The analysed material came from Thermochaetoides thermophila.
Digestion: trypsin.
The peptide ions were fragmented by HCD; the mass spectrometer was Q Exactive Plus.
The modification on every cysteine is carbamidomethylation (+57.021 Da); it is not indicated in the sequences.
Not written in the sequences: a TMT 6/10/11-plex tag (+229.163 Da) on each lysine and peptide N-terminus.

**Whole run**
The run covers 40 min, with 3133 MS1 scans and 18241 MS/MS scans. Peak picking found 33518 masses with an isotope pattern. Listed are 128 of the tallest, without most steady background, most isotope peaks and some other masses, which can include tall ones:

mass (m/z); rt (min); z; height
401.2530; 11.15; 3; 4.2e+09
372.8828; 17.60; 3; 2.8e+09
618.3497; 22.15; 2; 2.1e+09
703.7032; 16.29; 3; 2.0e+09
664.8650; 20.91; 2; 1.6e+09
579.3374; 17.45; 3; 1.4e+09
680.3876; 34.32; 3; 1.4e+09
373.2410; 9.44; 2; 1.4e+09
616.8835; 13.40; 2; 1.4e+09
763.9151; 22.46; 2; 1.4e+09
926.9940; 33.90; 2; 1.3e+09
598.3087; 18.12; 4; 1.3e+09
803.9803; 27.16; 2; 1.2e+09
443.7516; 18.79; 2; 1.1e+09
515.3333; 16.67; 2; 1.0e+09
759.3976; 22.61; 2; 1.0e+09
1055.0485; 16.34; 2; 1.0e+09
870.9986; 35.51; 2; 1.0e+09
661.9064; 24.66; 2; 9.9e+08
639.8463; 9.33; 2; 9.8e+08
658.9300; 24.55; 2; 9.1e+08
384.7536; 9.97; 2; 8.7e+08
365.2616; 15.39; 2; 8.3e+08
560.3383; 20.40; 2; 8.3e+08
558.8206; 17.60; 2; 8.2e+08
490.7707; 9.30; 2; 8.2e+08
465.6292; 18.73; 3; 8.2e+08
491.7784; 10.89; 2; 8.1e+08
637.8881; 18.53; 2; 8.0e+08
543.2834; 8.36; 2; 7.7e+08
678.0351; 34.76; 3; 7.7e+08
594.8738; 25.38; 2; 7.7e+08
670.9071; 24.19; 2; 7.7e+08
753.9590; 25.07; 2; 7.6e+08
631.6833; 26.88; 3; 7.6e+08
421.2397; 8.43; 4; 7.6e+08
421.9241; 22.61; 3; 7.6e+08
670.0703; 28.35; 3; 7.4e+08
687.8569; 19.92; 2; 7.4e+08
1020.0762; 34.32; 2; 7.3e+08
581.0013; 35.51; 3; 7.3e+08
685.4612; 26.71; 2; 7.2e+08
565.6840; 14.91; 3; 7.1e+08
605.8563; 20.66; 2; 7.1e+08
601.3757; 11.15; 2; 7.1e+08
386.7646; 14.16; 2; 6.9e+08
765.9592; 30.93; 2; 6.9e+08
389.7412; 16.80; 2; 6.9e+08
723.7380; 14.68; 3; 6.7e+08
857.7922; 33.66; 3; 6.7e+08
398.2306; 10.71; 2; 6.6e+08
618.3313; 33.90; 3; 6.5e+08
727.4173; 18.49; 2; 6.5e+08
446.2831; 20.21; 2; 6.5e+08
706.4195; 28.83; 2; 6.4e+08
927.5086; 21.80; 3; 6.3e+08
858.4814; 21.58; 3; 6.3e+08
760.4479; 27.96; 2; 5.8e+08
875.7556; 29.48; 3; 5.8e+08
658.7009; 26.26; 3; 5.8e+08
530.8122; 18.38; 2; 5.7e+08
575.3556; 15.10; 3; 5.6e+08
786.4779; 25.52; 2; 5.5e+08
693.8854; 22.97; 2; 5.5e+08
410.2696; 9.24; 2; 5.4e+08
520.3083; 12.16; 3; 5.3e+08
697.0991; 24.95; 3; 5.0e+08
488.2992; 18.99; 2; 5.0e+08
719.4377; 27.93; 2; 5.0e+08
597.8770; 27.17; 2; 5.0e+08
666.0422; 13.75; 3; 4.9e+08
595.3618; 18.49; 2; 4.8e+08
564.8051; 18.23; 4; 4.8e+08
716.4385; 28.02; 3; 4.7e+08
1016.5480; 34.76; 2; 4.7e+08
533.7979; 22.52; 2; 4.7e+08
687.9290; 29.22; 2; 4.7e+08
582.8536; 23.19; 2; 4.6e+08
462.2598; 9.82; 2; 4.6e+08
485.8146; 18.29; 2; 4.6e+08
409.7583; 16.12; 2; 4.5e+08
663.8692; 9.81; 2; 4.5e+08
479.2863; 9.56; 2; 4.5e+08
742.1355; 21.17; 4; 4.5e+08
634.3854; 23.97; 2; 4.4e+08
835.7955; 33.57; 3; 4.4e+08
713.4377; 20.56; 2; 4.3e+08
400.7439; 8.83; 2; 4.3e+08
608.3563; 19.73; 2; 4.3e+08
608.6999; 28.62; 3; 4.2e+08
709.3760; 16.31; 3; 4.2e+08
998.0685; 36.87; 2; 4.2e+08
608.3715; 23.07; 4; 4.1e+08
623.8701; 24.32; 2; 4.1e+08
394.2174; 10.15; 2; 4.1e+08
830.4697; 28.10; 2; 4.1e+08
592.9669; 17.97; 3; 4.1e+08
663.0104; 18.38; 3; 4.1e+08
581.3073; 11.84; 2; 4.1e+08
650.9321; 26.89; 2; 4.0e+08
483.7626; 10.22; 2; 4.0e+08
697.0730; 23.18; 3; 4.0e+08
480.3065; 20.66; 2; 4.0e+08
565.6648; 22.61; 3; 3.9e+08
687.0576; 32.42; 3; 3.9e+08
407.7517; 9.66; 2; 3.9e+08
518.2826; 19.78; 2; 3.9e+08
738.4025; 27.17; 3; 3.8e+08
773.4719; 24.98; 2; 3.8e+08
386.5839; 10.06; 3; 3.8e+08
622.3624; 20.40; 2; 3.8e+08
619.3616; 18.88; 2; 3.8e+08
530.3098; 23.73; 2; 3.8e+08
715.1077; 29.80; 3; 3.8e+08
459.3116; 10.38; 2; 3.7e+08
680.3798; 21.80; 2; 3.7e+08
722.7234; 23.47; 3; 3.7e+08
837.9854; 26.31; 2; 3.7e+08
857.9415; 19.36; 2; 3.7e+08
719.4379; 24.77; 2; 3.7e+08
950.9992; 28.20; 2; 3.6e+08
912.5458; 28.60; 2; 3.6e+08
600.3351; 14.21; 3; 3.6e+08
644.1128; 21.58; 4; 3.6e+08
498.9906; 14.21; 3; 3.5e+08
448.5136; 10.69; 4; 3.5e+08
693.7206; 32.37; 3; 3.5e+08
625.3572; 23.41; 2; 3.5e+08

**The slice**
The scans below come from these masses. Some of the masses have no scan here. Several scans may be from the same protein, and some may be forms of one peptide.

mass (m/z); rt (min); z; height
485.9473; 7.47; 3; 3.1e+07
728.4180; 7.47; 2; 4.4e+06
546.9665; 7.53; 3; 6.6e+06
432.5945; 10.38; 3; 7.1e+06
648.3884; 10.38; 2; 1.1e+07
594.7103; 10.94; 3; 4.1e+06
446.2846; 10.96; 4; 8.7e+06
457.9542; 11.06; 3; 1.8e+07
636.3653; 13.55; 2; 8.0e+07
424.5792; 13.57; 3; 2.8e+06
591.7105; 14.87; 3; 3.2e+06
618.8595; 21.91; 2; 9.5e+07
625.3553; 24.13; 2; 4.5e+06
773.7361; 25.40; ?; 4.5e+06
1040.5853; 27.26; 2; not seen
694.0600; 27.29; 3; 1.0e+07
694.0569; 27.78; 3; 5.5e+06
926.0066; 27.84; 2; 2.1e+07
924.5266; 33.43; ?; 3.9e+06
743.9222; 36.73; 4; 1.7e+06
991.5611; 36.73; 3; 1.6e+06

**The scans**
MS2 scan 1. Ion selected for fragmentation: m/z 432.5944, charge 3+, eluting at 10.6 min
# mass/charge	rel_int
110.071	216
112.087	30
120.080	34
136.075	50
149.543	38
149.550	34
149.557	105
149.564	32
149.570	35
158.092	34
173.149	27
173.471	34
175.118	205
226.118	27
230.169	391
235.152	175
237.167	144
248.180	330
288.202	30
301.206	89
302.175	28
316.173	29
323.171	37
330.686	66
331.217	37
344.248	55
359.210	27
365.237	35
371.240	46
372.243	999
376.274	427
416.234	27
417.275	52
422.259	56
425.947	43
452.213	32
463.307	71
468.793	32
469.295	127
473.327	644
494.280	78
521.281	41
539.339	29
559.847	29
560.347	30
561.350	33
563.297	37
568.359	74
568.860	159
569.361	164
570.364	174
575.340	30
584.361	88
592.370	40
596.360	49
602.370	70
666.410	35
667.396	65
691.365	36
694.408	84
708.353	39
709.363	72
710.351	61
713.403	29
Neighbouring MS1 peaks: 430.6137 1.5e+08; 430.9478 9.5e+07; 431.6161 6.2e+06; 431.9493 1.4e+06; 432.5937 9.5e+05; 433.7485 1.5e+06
Annotated peaks:
b2	372.243
y2	473.327
y1	376.274
cleaved tag	230.169
y2^2	237.167
b3	469.295
b1	301.206
y3-18	584.361
b5	694.408
y3	602.370
a2	344.248
internal-PPQ	323.171
a5	666.410
internal-PPQE	452.213
y4-17	713.403
internal-PQ	226.118
ID: AAPPQEPK (confidence 99%)
Source protein: Putative myosin I binding protein (CTHT_0037770, G0S869, Chaetomium thermophilum)

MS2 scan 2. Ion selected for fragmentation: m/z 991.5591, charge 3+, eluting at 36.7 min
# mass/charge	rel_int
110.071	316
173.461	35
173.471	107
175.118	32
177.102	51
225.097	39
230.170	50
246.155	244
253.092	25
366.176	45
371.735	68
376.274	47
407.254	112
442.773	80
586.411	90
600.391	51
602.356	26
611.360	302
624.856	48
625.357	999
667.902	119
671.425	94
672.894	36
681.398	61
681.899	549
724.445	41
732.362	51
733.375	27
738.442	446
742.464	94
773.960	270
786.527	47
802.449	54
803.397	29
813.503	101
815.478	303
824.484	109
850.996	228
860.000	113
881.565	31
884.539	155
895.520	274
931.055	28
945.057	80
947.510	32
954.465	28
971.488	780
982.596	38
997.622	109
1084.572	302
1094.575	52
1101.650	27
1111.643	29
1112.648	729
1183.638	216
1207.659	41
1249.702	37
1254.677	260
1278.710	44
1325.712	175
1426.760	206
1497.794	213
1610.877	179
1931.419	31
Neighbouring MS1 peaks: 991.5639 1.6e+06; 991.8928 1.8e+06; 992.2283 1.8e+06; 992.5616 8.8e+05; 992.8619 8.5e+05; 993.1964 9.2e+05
Annotated peaks:
b11^2	625.357
y10	971.488
b10	1112.648
b12^2	681.899
b13^2	738.442
immonium H	110.071
b15-18^2	815.478
y11	1084.572
b17^2	895.520
b14^2	773.960
y13	1254.677
y2	246.155
b16-18^2	850.996
y12	1183.638
y16	1497.794
y15	1426.760
y17	1610.877
y14	1325.712
b8	884.539
b16^2	860.000
b9	997.622
b15^2	824.484
b7	813.503
b5	671.425
b6	742.464
b18^2	945.057
y7	732.362
b4	600.391
cleaved tag	230.170
internal-LDH	366.176
internal-DH-28	225.097
b11	1249.702
b12-18^2	672.894
y1	175.118
y8	803.397
y10-17	954.465
internal-DH	253.092
ID: SLGLAAAALDHIIATAAVLPAAGSNIDAR (confidence 99%)
Source protein: N-acetyltransferase-like protein (CTHT_0014970, G0S1V5, Chaetomium thermophilum)

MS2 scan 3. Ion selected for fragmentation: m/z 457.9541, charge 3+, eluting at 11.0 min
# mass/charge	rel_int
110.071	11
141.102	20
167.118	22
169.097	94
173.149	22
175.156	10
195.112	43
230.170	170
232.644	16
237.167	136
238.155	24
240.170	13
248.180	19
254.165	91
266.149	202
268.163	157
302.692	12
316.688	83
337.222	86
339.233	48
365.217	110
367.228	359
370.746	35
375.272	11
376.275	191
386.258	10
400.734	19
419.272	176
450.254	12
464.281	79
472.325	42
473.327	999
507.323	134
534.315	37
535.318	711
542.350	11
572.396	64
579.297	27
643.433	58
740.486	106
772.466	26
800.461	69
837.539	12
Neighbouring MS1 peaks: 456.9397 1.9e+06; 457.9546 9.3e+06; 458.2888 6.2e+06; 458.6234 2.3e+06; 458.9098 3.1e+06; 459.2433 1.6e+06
Annotated peaks:
y2	473.327
b3	535.318
b1	367.228
internal-PAP	266.149
y1	376.275
y6^2	419.272
cleaved tag	230.170
b3^2	268.163
y2^2	237.167
a3	507.323
b5^2	365.217
y5	740.486
internal-PA	169.097
b4^2	316.688
b2	464.281
b6	800.461
y3	572.396
y4	643.433
a1	339.233
internal-PP	195.112
y5^2	370.746
a6	772.466
internal-PP-28	167.118
internal-PA-28	141.102
b6^2	400.734
b2^2	232.644
y6	837.539
immonium H	110.071
ID: HPAPPAVPK (confidence 99%)
Source protein: Putative myosin I binding protein (CTHT_0037770, G0S869, Chaetomium thermophilum)

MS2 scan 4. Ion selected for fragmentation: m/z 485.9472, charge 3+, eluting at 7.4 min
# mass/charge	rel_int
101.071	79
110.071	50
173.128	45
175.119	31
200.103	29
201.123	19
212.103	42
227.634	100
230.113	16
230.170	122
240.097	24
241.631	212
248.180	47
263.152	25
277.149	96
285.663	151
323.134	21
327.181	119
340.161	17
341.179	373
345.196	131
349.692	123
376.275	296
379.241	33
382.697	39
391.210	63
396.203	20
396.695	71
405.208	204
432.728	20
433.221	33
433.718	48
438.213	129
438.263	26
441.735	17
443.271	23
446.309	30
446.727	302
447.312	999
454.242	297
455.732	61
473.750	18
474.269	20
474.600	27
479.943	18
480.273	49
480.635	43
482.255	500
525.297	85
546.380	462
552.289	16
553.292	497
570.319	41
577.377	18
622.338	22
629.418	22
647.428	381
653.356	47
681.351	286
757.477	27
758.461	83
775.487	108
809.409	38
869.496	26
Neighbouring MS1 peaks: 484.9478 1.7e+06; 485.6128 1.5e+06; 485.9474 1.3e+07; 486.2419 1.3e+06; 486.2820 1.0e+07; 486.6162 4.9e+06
Annotated peaks:
y2	447.312
b2	482.255
b3	553.292
y3	546.380
y4	647.428
b4^2	341.179
b6-18^2	446.727
y1	376.275
b4	681.351
b2^2	241.631
b5^2	405.208
b1	345.196
cleaved tag	230.170
y5	775.487
b3^2	277.149
a3	525.297
y5-17	758.461
immonium Q	101.071
b5-17^2	396.695
b6^2	455.732
immonium H	110.071
precursor-17^3	480.273
a4	653.356
internal-TV-28	173.128
internal-QT-18	212.103
b5	809.409
y5-18^2	379.241
internal-AQ	200.103
y5-18	757.477
y6-18^2	443.271
y4-18	629.418
b5-18^2	396.203
internal-TV	201.123
precursor-18^3	479.943
internal-QT	230.113
ID: DHAQQTVAK (confidence 99%)
Source protein: Uncharacterized protein (CTHT_0058120, G0SCR1, Chaetomium thermophilum)

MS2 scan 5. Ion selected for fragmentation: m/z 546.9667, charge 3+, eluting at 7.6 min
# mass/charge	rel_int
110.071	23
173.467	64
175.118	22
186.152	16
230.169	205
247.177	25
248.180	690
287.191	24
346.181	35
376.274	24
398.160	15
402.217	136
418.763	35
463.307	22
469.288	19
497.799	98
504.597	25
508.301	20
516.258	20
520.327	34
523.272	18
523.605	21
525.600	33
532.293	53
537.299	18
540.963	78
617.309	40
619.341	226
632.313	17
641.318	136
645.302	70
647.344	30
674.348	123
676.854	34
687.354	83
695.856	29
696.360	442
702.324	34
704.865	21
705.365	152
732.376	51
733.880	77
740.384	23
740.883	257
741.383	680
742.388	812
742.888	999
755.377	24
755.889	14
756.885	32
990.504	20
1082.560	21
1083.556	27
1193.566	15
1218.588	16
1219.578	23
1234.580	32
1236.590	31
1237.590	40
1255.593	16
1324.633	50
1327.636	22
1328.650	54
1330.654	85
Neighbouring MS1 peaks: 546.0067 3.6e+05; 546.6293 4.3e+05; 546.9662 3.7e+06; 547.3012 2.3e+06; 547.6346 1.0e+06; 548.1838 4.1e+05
Annotated peaks: none
ID: no peptide assigned

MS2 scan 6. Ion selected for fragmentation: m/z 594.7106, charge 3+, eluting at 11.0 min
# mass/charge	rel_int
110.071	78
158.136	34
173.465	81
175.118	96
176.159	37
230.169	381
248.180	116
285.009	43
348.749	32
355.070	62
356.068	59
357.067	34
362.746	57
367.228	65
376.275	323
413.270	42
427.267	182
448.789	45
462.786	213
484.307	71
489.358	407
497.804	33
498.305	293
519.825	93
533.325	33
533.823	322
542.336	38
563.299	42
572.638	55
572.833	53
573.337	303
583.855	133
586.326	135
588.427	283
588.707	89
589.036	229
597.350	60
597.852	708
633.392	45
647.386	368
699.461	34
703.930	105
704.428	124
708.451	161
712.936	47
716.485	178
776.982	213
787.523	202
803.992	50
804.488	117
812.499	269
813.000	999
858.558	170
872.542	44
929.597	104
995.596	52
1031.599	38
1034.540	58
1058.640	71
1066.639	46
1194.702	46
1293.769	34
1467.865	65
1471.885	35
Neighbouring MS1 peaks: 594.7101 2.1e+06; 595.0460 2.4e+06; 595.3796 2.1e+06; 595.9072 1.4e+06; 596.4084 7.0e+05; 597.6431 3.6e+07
Annotated peaks:
b7^2	597.852
y2	489.358
cleaved tag	230.169
b8^2	647.386
y1	376.275
b6^2	533.823
b5^2	498.305
y3	588.427
precursor-17^3	589.036
b4^2	462.786
y5	787.523
b3^2	427.267
y4	716.485
y6	858.558
y9^2	708.451
b9^2 isotope	704.428
b9^2	703.930
y7	929.597
precursor-18^3	588.707
immonium H	110.071
y8	1058.640
b1	367.228
b2^2	362.746
b5	995.596
b6	1066.639
b7	1194.702
y4-17	699.461
b8	1293.769
ID: HKEAAAQVLK (confidence 99%)
Source protein: Peptidase S54 rhomboid domain-containing protein (CTHT_0060150, G0SEY6, Chaetomium thermophilum)

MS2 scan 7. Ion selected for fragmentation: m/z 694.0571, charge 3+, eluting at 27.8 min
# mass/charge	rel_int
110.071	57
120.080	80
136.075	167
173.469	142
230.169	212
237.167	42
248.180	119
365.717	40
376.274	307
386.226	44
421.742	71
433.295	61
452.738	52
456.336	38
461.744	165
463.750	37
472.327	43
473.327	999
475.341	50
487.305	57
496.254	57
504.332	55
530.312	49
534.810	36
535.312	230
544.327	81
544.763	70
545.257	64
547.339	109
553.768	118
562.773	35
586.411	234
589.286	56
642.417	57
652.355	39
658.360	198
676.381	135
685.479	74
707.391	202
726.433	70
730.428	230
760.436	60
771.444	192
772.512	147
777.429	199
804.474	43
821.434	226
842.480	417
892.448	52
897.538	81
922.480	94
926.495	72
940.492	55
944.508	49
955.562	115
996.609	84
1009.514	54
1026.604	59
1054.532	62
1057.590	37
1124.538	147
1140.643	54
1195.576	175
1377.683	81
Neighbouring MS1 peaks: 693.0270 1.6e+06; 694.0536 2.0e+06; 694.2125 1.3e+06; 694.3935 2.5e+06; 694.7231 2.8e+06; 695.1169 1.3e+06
Annotated peaks:
y2	473.327
y1	376.274
y3	586.411
b6	821.434
cleaved tag	230.169
b5	707.391
b10	1195.576
immonium Y	136.075
b9	1124.538
y5	772.512
b7	922.480
b4	544.327
b12-18	1377.683
y4	685.479
b3	487.305
b8	1009.514
y2^2	237.167
ID: GLSGYNTSN[Deamidated]ALSVLPK (confidence 99%)
Source protein: SGNH hydrolase-type esterase domain-containing protein (CTHT_0024070, G0S548, Chaetomium thermophilum)

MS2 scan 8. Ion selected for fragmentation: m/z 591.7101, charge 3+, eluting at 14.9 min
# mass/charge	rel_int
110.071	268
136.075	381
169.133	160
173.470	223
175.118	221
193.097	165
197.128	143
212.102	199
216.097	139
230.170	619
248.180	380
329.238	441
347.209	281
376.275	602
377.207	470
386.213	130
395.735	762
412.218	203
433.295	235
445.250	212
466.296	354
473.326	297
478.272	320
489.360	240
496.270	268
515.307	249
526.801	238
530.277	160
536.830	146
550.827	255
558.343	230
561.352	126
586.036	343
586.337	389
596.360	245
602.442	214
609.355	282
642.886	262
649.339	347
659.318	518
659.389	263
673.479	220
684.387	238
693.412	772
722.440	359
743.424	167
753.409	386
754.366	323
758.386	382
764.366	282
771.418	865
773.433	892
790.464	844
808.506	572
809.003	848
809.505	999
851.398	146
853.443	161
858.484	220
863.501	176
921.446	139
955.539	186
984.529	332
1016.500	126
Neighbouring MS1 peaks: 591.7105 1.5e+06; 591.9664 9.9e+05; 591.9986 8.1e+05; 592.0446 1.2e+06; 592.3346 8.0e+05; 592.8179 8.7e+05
Annotated peaks:
cleaved tag	230.170
y1	376.275
precursor-17^3	586.036
b8^2	642.886
b6^2	550.827
b5^2	515.307
y2	489.360
y4	673.479
y3	602.442
ID: AKEQNAALLK (confidence 90%)
Source protein: Structural maintenance of chromosomes protein (CTHT_0033000, G0S5H7, Chaetomium thermophilum)

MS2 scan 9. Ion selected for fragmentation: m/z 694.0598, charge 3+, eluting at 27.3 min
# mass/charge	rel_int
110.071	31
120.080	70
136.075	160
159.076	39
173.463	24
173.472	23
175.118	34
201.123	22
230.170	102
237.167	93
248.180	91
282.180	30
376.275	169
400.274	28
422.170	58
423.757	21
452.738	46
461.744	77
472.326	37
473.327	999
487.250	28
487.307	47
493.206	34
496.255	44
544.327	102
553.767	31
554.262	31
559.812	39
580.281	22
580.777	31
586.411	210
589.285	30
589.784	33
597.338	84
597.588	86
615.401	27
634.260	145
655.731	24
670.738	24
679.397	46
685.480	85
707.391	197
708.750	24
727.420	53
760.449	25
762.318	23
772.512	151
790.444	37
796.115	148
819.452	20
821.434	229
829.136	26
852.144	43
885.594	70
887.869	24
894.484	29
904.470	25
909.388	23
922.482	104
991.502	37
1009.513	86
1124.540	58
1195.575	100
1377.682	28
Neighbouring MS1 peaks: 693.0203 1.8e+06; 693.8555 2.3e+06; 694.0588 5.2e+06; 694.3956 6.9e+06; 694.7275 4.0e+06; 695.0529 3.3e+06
Same precursor as scan 7. The peaks in common include scan 7's b9, b10, y1, y2, y2^2, y3, y4 and y5.
Annotated peaks:
y2	473.327
b6	821.434
y3	586.411
b5	707.391
y1	376.275
immonium Y	136.075
y5	772.512
b7	922.482
b4	544.327
cleaved tag	230.170
b10	1195.575
y2^2	237.167
b8	1009.513
y4	685.480
y6	885.594
b9	1124.540
b3	487.307
a5	679.397
b8-18	991.502
a7	894.484
b12-18	1377.682
b2	400.274
b7-18	904.470
internal-LS	201.123
ID: GLSGYNTSN[Deamidated]ALSVLPK (confidence 99%)
Source protein: SGNH hydrolase-type esterase domain-containing protein (CTHT_0024070, G0S548, Chaetomium thermophilum)

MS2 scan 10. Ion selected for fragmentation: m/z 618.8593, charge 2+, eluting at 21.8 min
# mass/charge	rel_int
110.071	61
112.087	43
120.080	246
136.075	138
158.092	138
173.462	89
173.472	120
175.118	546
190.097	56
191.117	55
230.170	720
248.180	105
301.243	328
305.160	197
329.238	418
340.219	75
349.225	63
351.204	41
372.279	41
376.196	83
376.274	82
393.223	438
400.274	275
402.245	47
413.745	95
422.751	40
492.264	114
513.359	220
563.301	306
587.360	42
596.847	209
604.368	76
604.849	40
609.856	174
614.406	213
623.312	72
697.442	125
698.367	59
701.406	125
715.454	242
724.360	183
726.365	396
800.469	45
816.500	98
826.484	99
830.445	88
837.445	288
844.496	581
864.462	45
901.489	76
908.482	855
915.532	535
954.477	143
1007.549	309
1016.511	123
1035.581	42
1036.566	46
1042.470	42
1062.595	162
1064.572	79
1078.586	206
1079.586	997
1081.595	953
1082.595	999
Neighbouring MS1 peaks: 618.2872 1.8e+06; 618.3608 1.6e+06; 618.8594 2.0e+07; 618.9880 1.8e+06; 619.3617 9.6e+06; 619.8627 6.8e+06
Annotated peaks:
y8	908.482
cleaved tag	230.170
b6	844.496
y1	175.118
b7	915.532
y3	393.223
b1	329.238
a1	301.243
y7	837.445
b2	400.274
immonium F	120.080
b5	715.454
b3	513.359
b4	614.406
y2-17	305.160
y6	724.360
precursor-18^2	609.856
b8	1062.595
y1-17	158.092
b5-18	697.442
b6-18	826.484
a6	816.500
y3-17	376.196
y5	623.312
immonium R-17	112.087
a2	372.279
ID: VALTTEAFR (confidence 99%)
Source protein: Uncharacterized protein (CTHT_0058120, G0SCR1, Chaetomium thermophilum)

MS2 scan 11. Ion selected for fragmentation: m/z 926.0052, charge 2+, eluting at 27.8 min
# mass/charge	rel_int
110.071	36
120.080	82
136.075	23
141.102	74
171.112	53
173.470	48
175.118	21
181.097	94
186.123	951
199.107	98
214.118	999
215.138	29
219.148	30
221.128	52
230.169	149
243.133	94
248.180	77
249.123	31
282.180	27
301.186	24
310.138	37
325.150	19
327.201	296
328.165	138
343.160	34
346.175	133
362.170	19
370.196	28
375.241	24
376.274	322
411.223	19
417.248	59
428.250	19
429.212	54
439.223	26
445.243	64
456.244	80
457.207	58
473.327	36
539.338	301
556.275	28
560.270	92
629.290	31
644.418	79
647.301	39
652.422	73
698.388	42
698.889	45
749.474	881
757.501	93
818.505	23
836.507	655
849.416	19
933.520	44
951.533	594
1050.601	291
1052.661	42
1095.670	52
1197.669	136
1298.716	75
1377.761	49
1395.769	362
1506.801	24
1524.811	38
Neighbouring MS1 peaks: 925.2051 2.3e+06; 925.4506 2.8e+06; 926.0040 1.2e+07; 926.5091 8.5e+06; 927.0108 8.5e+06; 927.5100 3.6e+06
Annotated peaks: none
ID: unknown

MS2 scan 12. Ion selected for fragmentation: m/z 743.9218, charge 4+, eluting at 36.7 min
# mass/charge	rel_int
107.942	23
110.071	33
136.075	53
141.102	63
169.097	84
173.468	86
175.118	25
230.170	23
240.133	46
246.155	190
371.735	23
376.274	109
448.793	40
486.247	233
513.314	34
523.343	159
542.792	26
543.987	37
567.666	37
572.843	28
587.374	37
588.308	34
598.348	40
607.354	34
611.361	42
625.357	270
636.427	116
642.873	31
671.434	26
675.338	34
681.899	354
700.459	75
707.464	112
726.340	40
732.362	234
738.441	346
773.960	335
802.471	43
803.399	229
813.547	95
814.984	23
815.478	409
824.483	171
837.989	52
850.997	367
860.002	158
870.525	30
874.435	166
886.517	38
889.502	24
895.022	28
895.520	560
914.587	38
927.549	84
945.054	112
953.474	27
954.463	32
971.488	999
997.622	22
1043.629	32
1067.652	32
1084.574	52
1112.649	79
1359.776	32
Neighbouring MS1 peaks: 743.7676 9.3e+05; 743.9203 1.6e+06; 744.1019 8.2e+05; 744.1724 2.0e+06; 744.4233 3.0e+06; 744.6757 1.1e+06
Same neutral mass as scan 2, in a different charge state and at about the same time. The peaks in common include that scan's b17^2, b18^2, y1, y2, y7, y8, y10 and y11.
Annotated peaks:
y10	971.488
b17^2	895.520
b15-18^2	815.478
b16-18^2	850.997
b12^2	681.899
b13^2	738.441
b14^2	773.960
b11^2	625.357
y7	732.362
y10^2	486.247
y8	803.399
y2	246.155
b15^2	824.483
y9	874.435
b16^2	860.002
b18^2	945.054
internal-PA	169.097
b10	1112.649
internal-PA-28	141.102
y11	1084.574
internal-PAA	240.133
b17-18^2	886.517
y5	588.308
y6	675.338
immonium H	110.071
y10-17	954.463
y10-18	953.474
b5	671.434
y11^2	542.792
y1	175.118
cleaved tag	230.170
b9	997.622
ID: SLGLAAAALDHIIATAAVLPAAGSNIDAR (confidence 99%)
Source protein: N-acetyltransferase-like protein (CTHT_0014970, G0S1V5, Chaetomium thermophilum)
Looks chimeric with: PLFILTETSAGYALFK (3+, m/z 743.77): y1 376.274, y2 523.343, b3 587.374, y3 636.427, b4 700.459, y4 707.464, b5 813.547, y5 870.525, b6 914.587, y6 927.549, b7 1043.629, b11 1359.776

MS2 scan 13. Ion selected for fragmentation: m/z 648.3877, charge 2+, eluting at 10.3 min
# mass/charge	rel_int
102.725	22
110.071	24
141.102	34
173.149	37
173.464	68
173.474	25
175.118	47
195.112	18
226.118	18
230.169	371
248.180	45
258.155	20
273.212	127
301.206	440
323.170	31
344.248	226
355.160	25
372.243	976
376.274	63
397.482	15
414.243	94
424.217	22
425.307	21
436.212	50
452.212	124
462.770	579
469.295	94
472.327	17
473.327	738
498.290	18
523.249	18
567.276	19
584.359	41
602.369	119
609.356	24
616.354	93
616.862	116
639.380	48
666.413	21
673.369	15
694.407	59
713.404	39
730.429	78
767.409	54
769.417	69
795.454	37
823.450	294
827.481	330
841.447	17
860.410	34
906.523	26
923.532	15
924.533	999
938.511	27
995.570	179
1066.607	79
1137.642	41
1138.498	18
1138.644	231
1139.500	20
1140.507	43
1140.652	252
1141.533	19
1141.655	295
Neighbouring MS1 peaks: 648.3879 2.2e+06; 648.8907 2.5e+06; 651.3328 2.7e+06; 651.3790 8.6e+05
The same neutral mass as scan 1, at another charge and at about the same time. Shared peaks include scan 1's b1, b2, b3, b5, y1, y2 and y3.
Annotated peaks:
y6	924.533
b2	372.243
y2	473.327
y6^2	462.770
b1	301.206
cleaved tag	230.169
y5	827.481
b6	823.450
a2	344.248
y7	995.570
a1	273.212
internal-PPQE	452.212
y3	602.369
b3	469.295
y5^2	414.243
y4	730.429
y1	376.274
b5	694.407
precursor-18^2	639.380
y3-18	584.359
y4-17	713.404
a6	795.454
internal-PPQ	323.170
y6-18	906.523
internal-PQE	355.160
a5	666.413
internal-PQ	226.118
y7^2	498.290
internal-PP	195.112
ID: AAPPQEPK (confidence 99%)
Source protein: Putative myosin I binding protein (CTHT_0037770, G0S869, Chaetomium thermophilum)

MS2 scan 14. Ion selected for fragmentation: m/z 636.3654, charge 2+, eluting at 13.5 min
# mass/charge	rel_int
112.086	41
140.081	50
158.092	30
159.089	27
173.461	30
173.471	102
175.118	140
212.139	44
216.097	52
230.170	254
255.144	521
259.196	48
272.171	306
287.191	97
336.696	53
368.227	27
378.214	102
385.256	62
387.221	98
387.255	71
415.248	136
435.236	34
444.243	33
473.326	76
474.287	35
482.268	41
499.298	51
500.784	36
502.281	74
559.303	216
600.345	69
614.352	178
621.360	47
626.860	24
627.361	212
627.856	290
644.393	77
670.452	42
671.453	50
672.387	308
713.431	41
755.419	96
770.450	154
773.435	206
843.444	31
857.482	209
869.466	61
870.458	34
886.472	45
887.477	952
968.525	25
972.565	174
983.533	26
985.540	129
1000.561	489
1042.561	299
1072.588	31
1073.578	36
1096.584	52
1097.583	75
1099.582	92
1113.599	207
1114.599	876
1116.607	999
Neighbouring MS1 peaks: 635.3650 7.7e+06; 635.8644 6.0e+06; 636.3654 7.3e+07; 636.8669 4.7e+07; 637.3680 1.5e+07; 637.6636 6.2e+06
Annotated peaks:
b7	887.477
y2-17	255.144
b8	1000.561
b5	672.387
y2	272.171
precursor-17^2	627.856
cleaved tag	230.170
b4	559.303
precursor-18^2	627.361
y8	857.482
b6	773.435
a8	972.565
y7	770.450
y1	175.118
b2	415.248
y9	985.540
b1	287.191
b6-18	755.419
a5	644.393
b3	502.281
a2	387.255
y5	600.345
y3	385.256
b7-18	869.466
internal-QS	216.097
y4	499.298
a1	259.196
y4-17	482.268
y6	713.431
immonium R-17	112.086
a3	474.287
b7-17	870.458
y1-17	158.092
y3-17	368.227
b8-17	983.533
ID: GQSGITNIPR (confidence 99%)
Source protein: Uncharacterized protein (CTHT_0058120, G0SCR1, Chaetomium thermophilum)

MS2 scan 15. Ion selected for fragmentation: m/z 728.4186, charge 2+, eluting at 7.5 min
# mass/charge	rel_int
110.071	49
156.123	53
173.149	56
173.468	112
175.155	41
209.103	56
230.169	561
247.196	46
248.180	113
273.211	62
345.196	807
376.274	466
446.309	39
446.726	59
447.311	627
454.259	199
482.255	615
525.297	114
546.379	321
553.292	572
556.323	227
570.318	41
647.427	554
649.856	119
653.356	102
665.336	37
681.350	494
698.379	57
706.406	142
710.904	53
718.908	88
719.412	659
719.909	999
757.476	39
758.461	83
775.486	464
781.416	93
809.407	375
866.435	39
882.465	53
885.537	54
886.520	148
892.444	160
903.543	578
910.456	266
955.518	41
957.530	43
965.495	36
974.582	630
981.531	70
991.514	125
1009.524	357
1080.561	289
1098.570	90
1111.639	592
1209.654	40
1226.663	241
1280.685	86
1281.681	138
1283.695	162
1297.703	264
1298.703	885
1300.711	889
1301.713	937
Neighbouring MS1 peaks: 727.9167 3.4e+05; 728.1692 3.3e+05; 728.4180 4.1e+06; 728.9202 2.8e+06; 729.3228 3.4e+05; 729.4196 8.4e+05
Same neutral mass as scan 4, at another charge and at about the same time. The peaks in common include scan 4's b3, b4, b5, y1, y2, y3, y4 and y5.
Annotated peaks:
precursor-17^2	719.909
b1	345.196
precursor-18^2	719.412
y7	974.582
y2	447.311
b2	482.255
y8	1111.639
y6	903.543
b3	553.292
cleaved tag	230.169
y4	647.427
b4	681.350
y1	376.274
y5	775.486
b5	809.407
b7	1009.524
y3	546.379
b8	1080.561
b6	910.456
y8^2	556.323
a2	454.259
b6-18	892.444
y6-17	886.520
b7-18	991.514
a3	525.297
a4	653.356
a5	781.416
y5-17	758.461
a7	981.531
b6-18^2	446.726
internal-HA	209.103
y6-18	885.537
a6	882.465
immonium H	110.071
y5-18	757.476
ID: DHAQQTVAK (confidence 99%)
Source protein: Uncharacterized protein (CTHT_0058120, G0SCR1, Chaetomium thermophilum)

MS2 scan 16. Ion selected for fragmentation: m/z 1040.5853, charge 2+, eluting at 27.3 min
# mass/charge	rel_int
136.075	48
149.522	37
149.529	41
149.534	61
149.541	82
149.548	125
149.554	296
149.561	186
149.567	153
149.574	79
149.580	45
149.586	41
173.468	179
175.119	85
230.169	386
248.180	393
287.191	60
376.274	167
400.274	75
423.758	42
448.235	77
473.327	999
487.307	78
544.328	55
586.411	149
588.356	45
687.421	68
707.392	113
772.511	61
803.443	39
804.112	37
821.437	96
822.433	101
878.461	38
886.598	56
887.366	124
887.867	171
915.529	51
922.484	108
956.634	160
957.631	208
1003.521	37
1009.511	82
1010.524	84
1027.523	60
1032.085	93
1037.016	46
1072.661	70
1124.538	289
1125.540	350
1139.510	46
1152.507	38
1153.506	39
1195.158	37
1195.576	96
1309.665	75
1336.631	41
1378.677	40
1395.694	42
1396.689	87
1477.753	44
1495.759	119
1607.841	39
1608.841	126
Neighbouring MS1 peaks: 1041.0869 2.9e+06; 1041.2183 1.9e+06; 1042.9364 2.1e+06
The same neutral mass as scan 9, at another charge and at about the same time. Recurring here: that scan's b7, b8, b9, b10, y1, y2, y3 and y5.
Annotated peaks:
y2	473.327
cleaved tag	230.169
b9 isotope	1125.540
b9	1124.538
y1	376.274
y7	956.634
y3	586.411
b5	707.392
b7	922.484
b6 isotope	822.433
b10	1195.576
b6	821.437
b8	1009.511
b3	487.307
b2	400.274
y5	772.511
b1	287.191
b4	544.328
immonium Y	136.075
b12	1395.694
b12-17	1378.677
b14	1607.841
ID: GLSGYNTSN[Deamidated]ALSVLPK (confidence 99%)
Source protein: SGNH hydrolase-type esterase domain-containing protein (CTHT_0024070, G0S548, Chaetomium thermophilum)

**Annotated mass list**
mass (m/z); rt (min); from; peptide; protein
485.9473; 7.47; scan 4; DHAQQTVAK; Uncharacterized protein (G0SCR1)
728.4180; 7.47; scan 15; DHAQQTVAK; Uncharacterized protein (G0SCR1)
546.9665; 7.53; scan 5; not assigned; -
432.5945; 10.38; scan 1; AAPPQEPK; Putative myosin I binding protein (G0S869)
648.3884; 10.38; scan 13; AAPPQEPK; Putative myosin I binding protein (G0S869)
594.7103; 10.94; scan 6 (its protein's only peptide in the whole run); HKEAAAQVLK; Peptidase S54 rhomboid domain-containing protein (G0SEY6) (rests on one peptide)
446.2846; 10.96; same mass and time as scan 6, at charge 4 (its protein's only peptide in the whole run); HKEAAAQVLK; Peptidase S54 rhomboid domain-containing protein (G0SEY6) (rests on one peptide)
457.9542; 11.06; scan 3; HPAPPAVPK; Putative myosin I binding protein (G0S869)
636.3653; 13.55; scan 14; GQSGITNIPR; Uncharacterized protein (G0SCR1)
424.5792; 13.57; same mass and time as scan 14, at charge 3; GQSGITNIPR; Uncharacterized protein (G0SCR1)
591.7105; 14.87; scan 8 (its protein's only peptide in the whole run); AKEQNAALLK; Structural maintenance of chromosomes protein (G0S5H7) (rests on one peptide)
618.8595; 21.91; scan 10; VALTTEAFR; Uncharacterized protein (G0SCR1)
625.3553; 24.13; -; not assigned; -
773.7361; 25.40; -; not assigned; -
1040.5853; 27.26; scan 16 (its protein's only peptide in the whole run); GLSGYNTSN[Deamidated]ALSVLPK; SGNH hydrolase-type esterase domain-containing protein (G0S548) (rests on one peptide)
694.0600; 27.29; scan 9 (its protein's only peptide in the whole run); GLSGYNTSN[Deamidated]ALSVLPK; SGNH hydrolase-type esterase domain-containing protein (G0S548) (rests on one peptide)
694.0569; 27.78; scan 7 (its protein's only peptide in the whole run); GLSGYNTSN[Deamidated]ALSVLPK; SGNH hydrolase-type esterase domain-containing protein (G0S548) (rests on one peptide)
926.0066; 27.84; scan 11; not assigned; -
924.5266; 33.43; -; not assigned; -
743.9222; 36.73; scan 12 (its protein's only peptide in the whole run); SLGLAAAALDHIIATAAVLPAAGSNIDAR; N-acetyltransferase-like protein (G0S1V5) (rests on one peptide)
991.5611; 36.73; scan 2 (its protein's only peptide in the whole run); SLGLAAAALDHIIATAAVLPAAGSNIDAR; N-acetyltransferase-like protein (G0S1V5) (rests on one peptide)

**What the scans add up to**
- Scans 1, 3 and 13: 2 peptides of Putative myosin I binding protein (CTHT_0037770, G0S869, Chaetomium thermophilum). These scans cover residues 426-434 and 525-532 of its 1215 residues.
- Scans 4, 10, 14 and 15: 3 peptides of Uncharacterized protein (CTHT_0058120, G0SCR1, Chaetomium thermophilum). These scans cover residues 218-226, 248-257 and 314-322 of its 594 residues.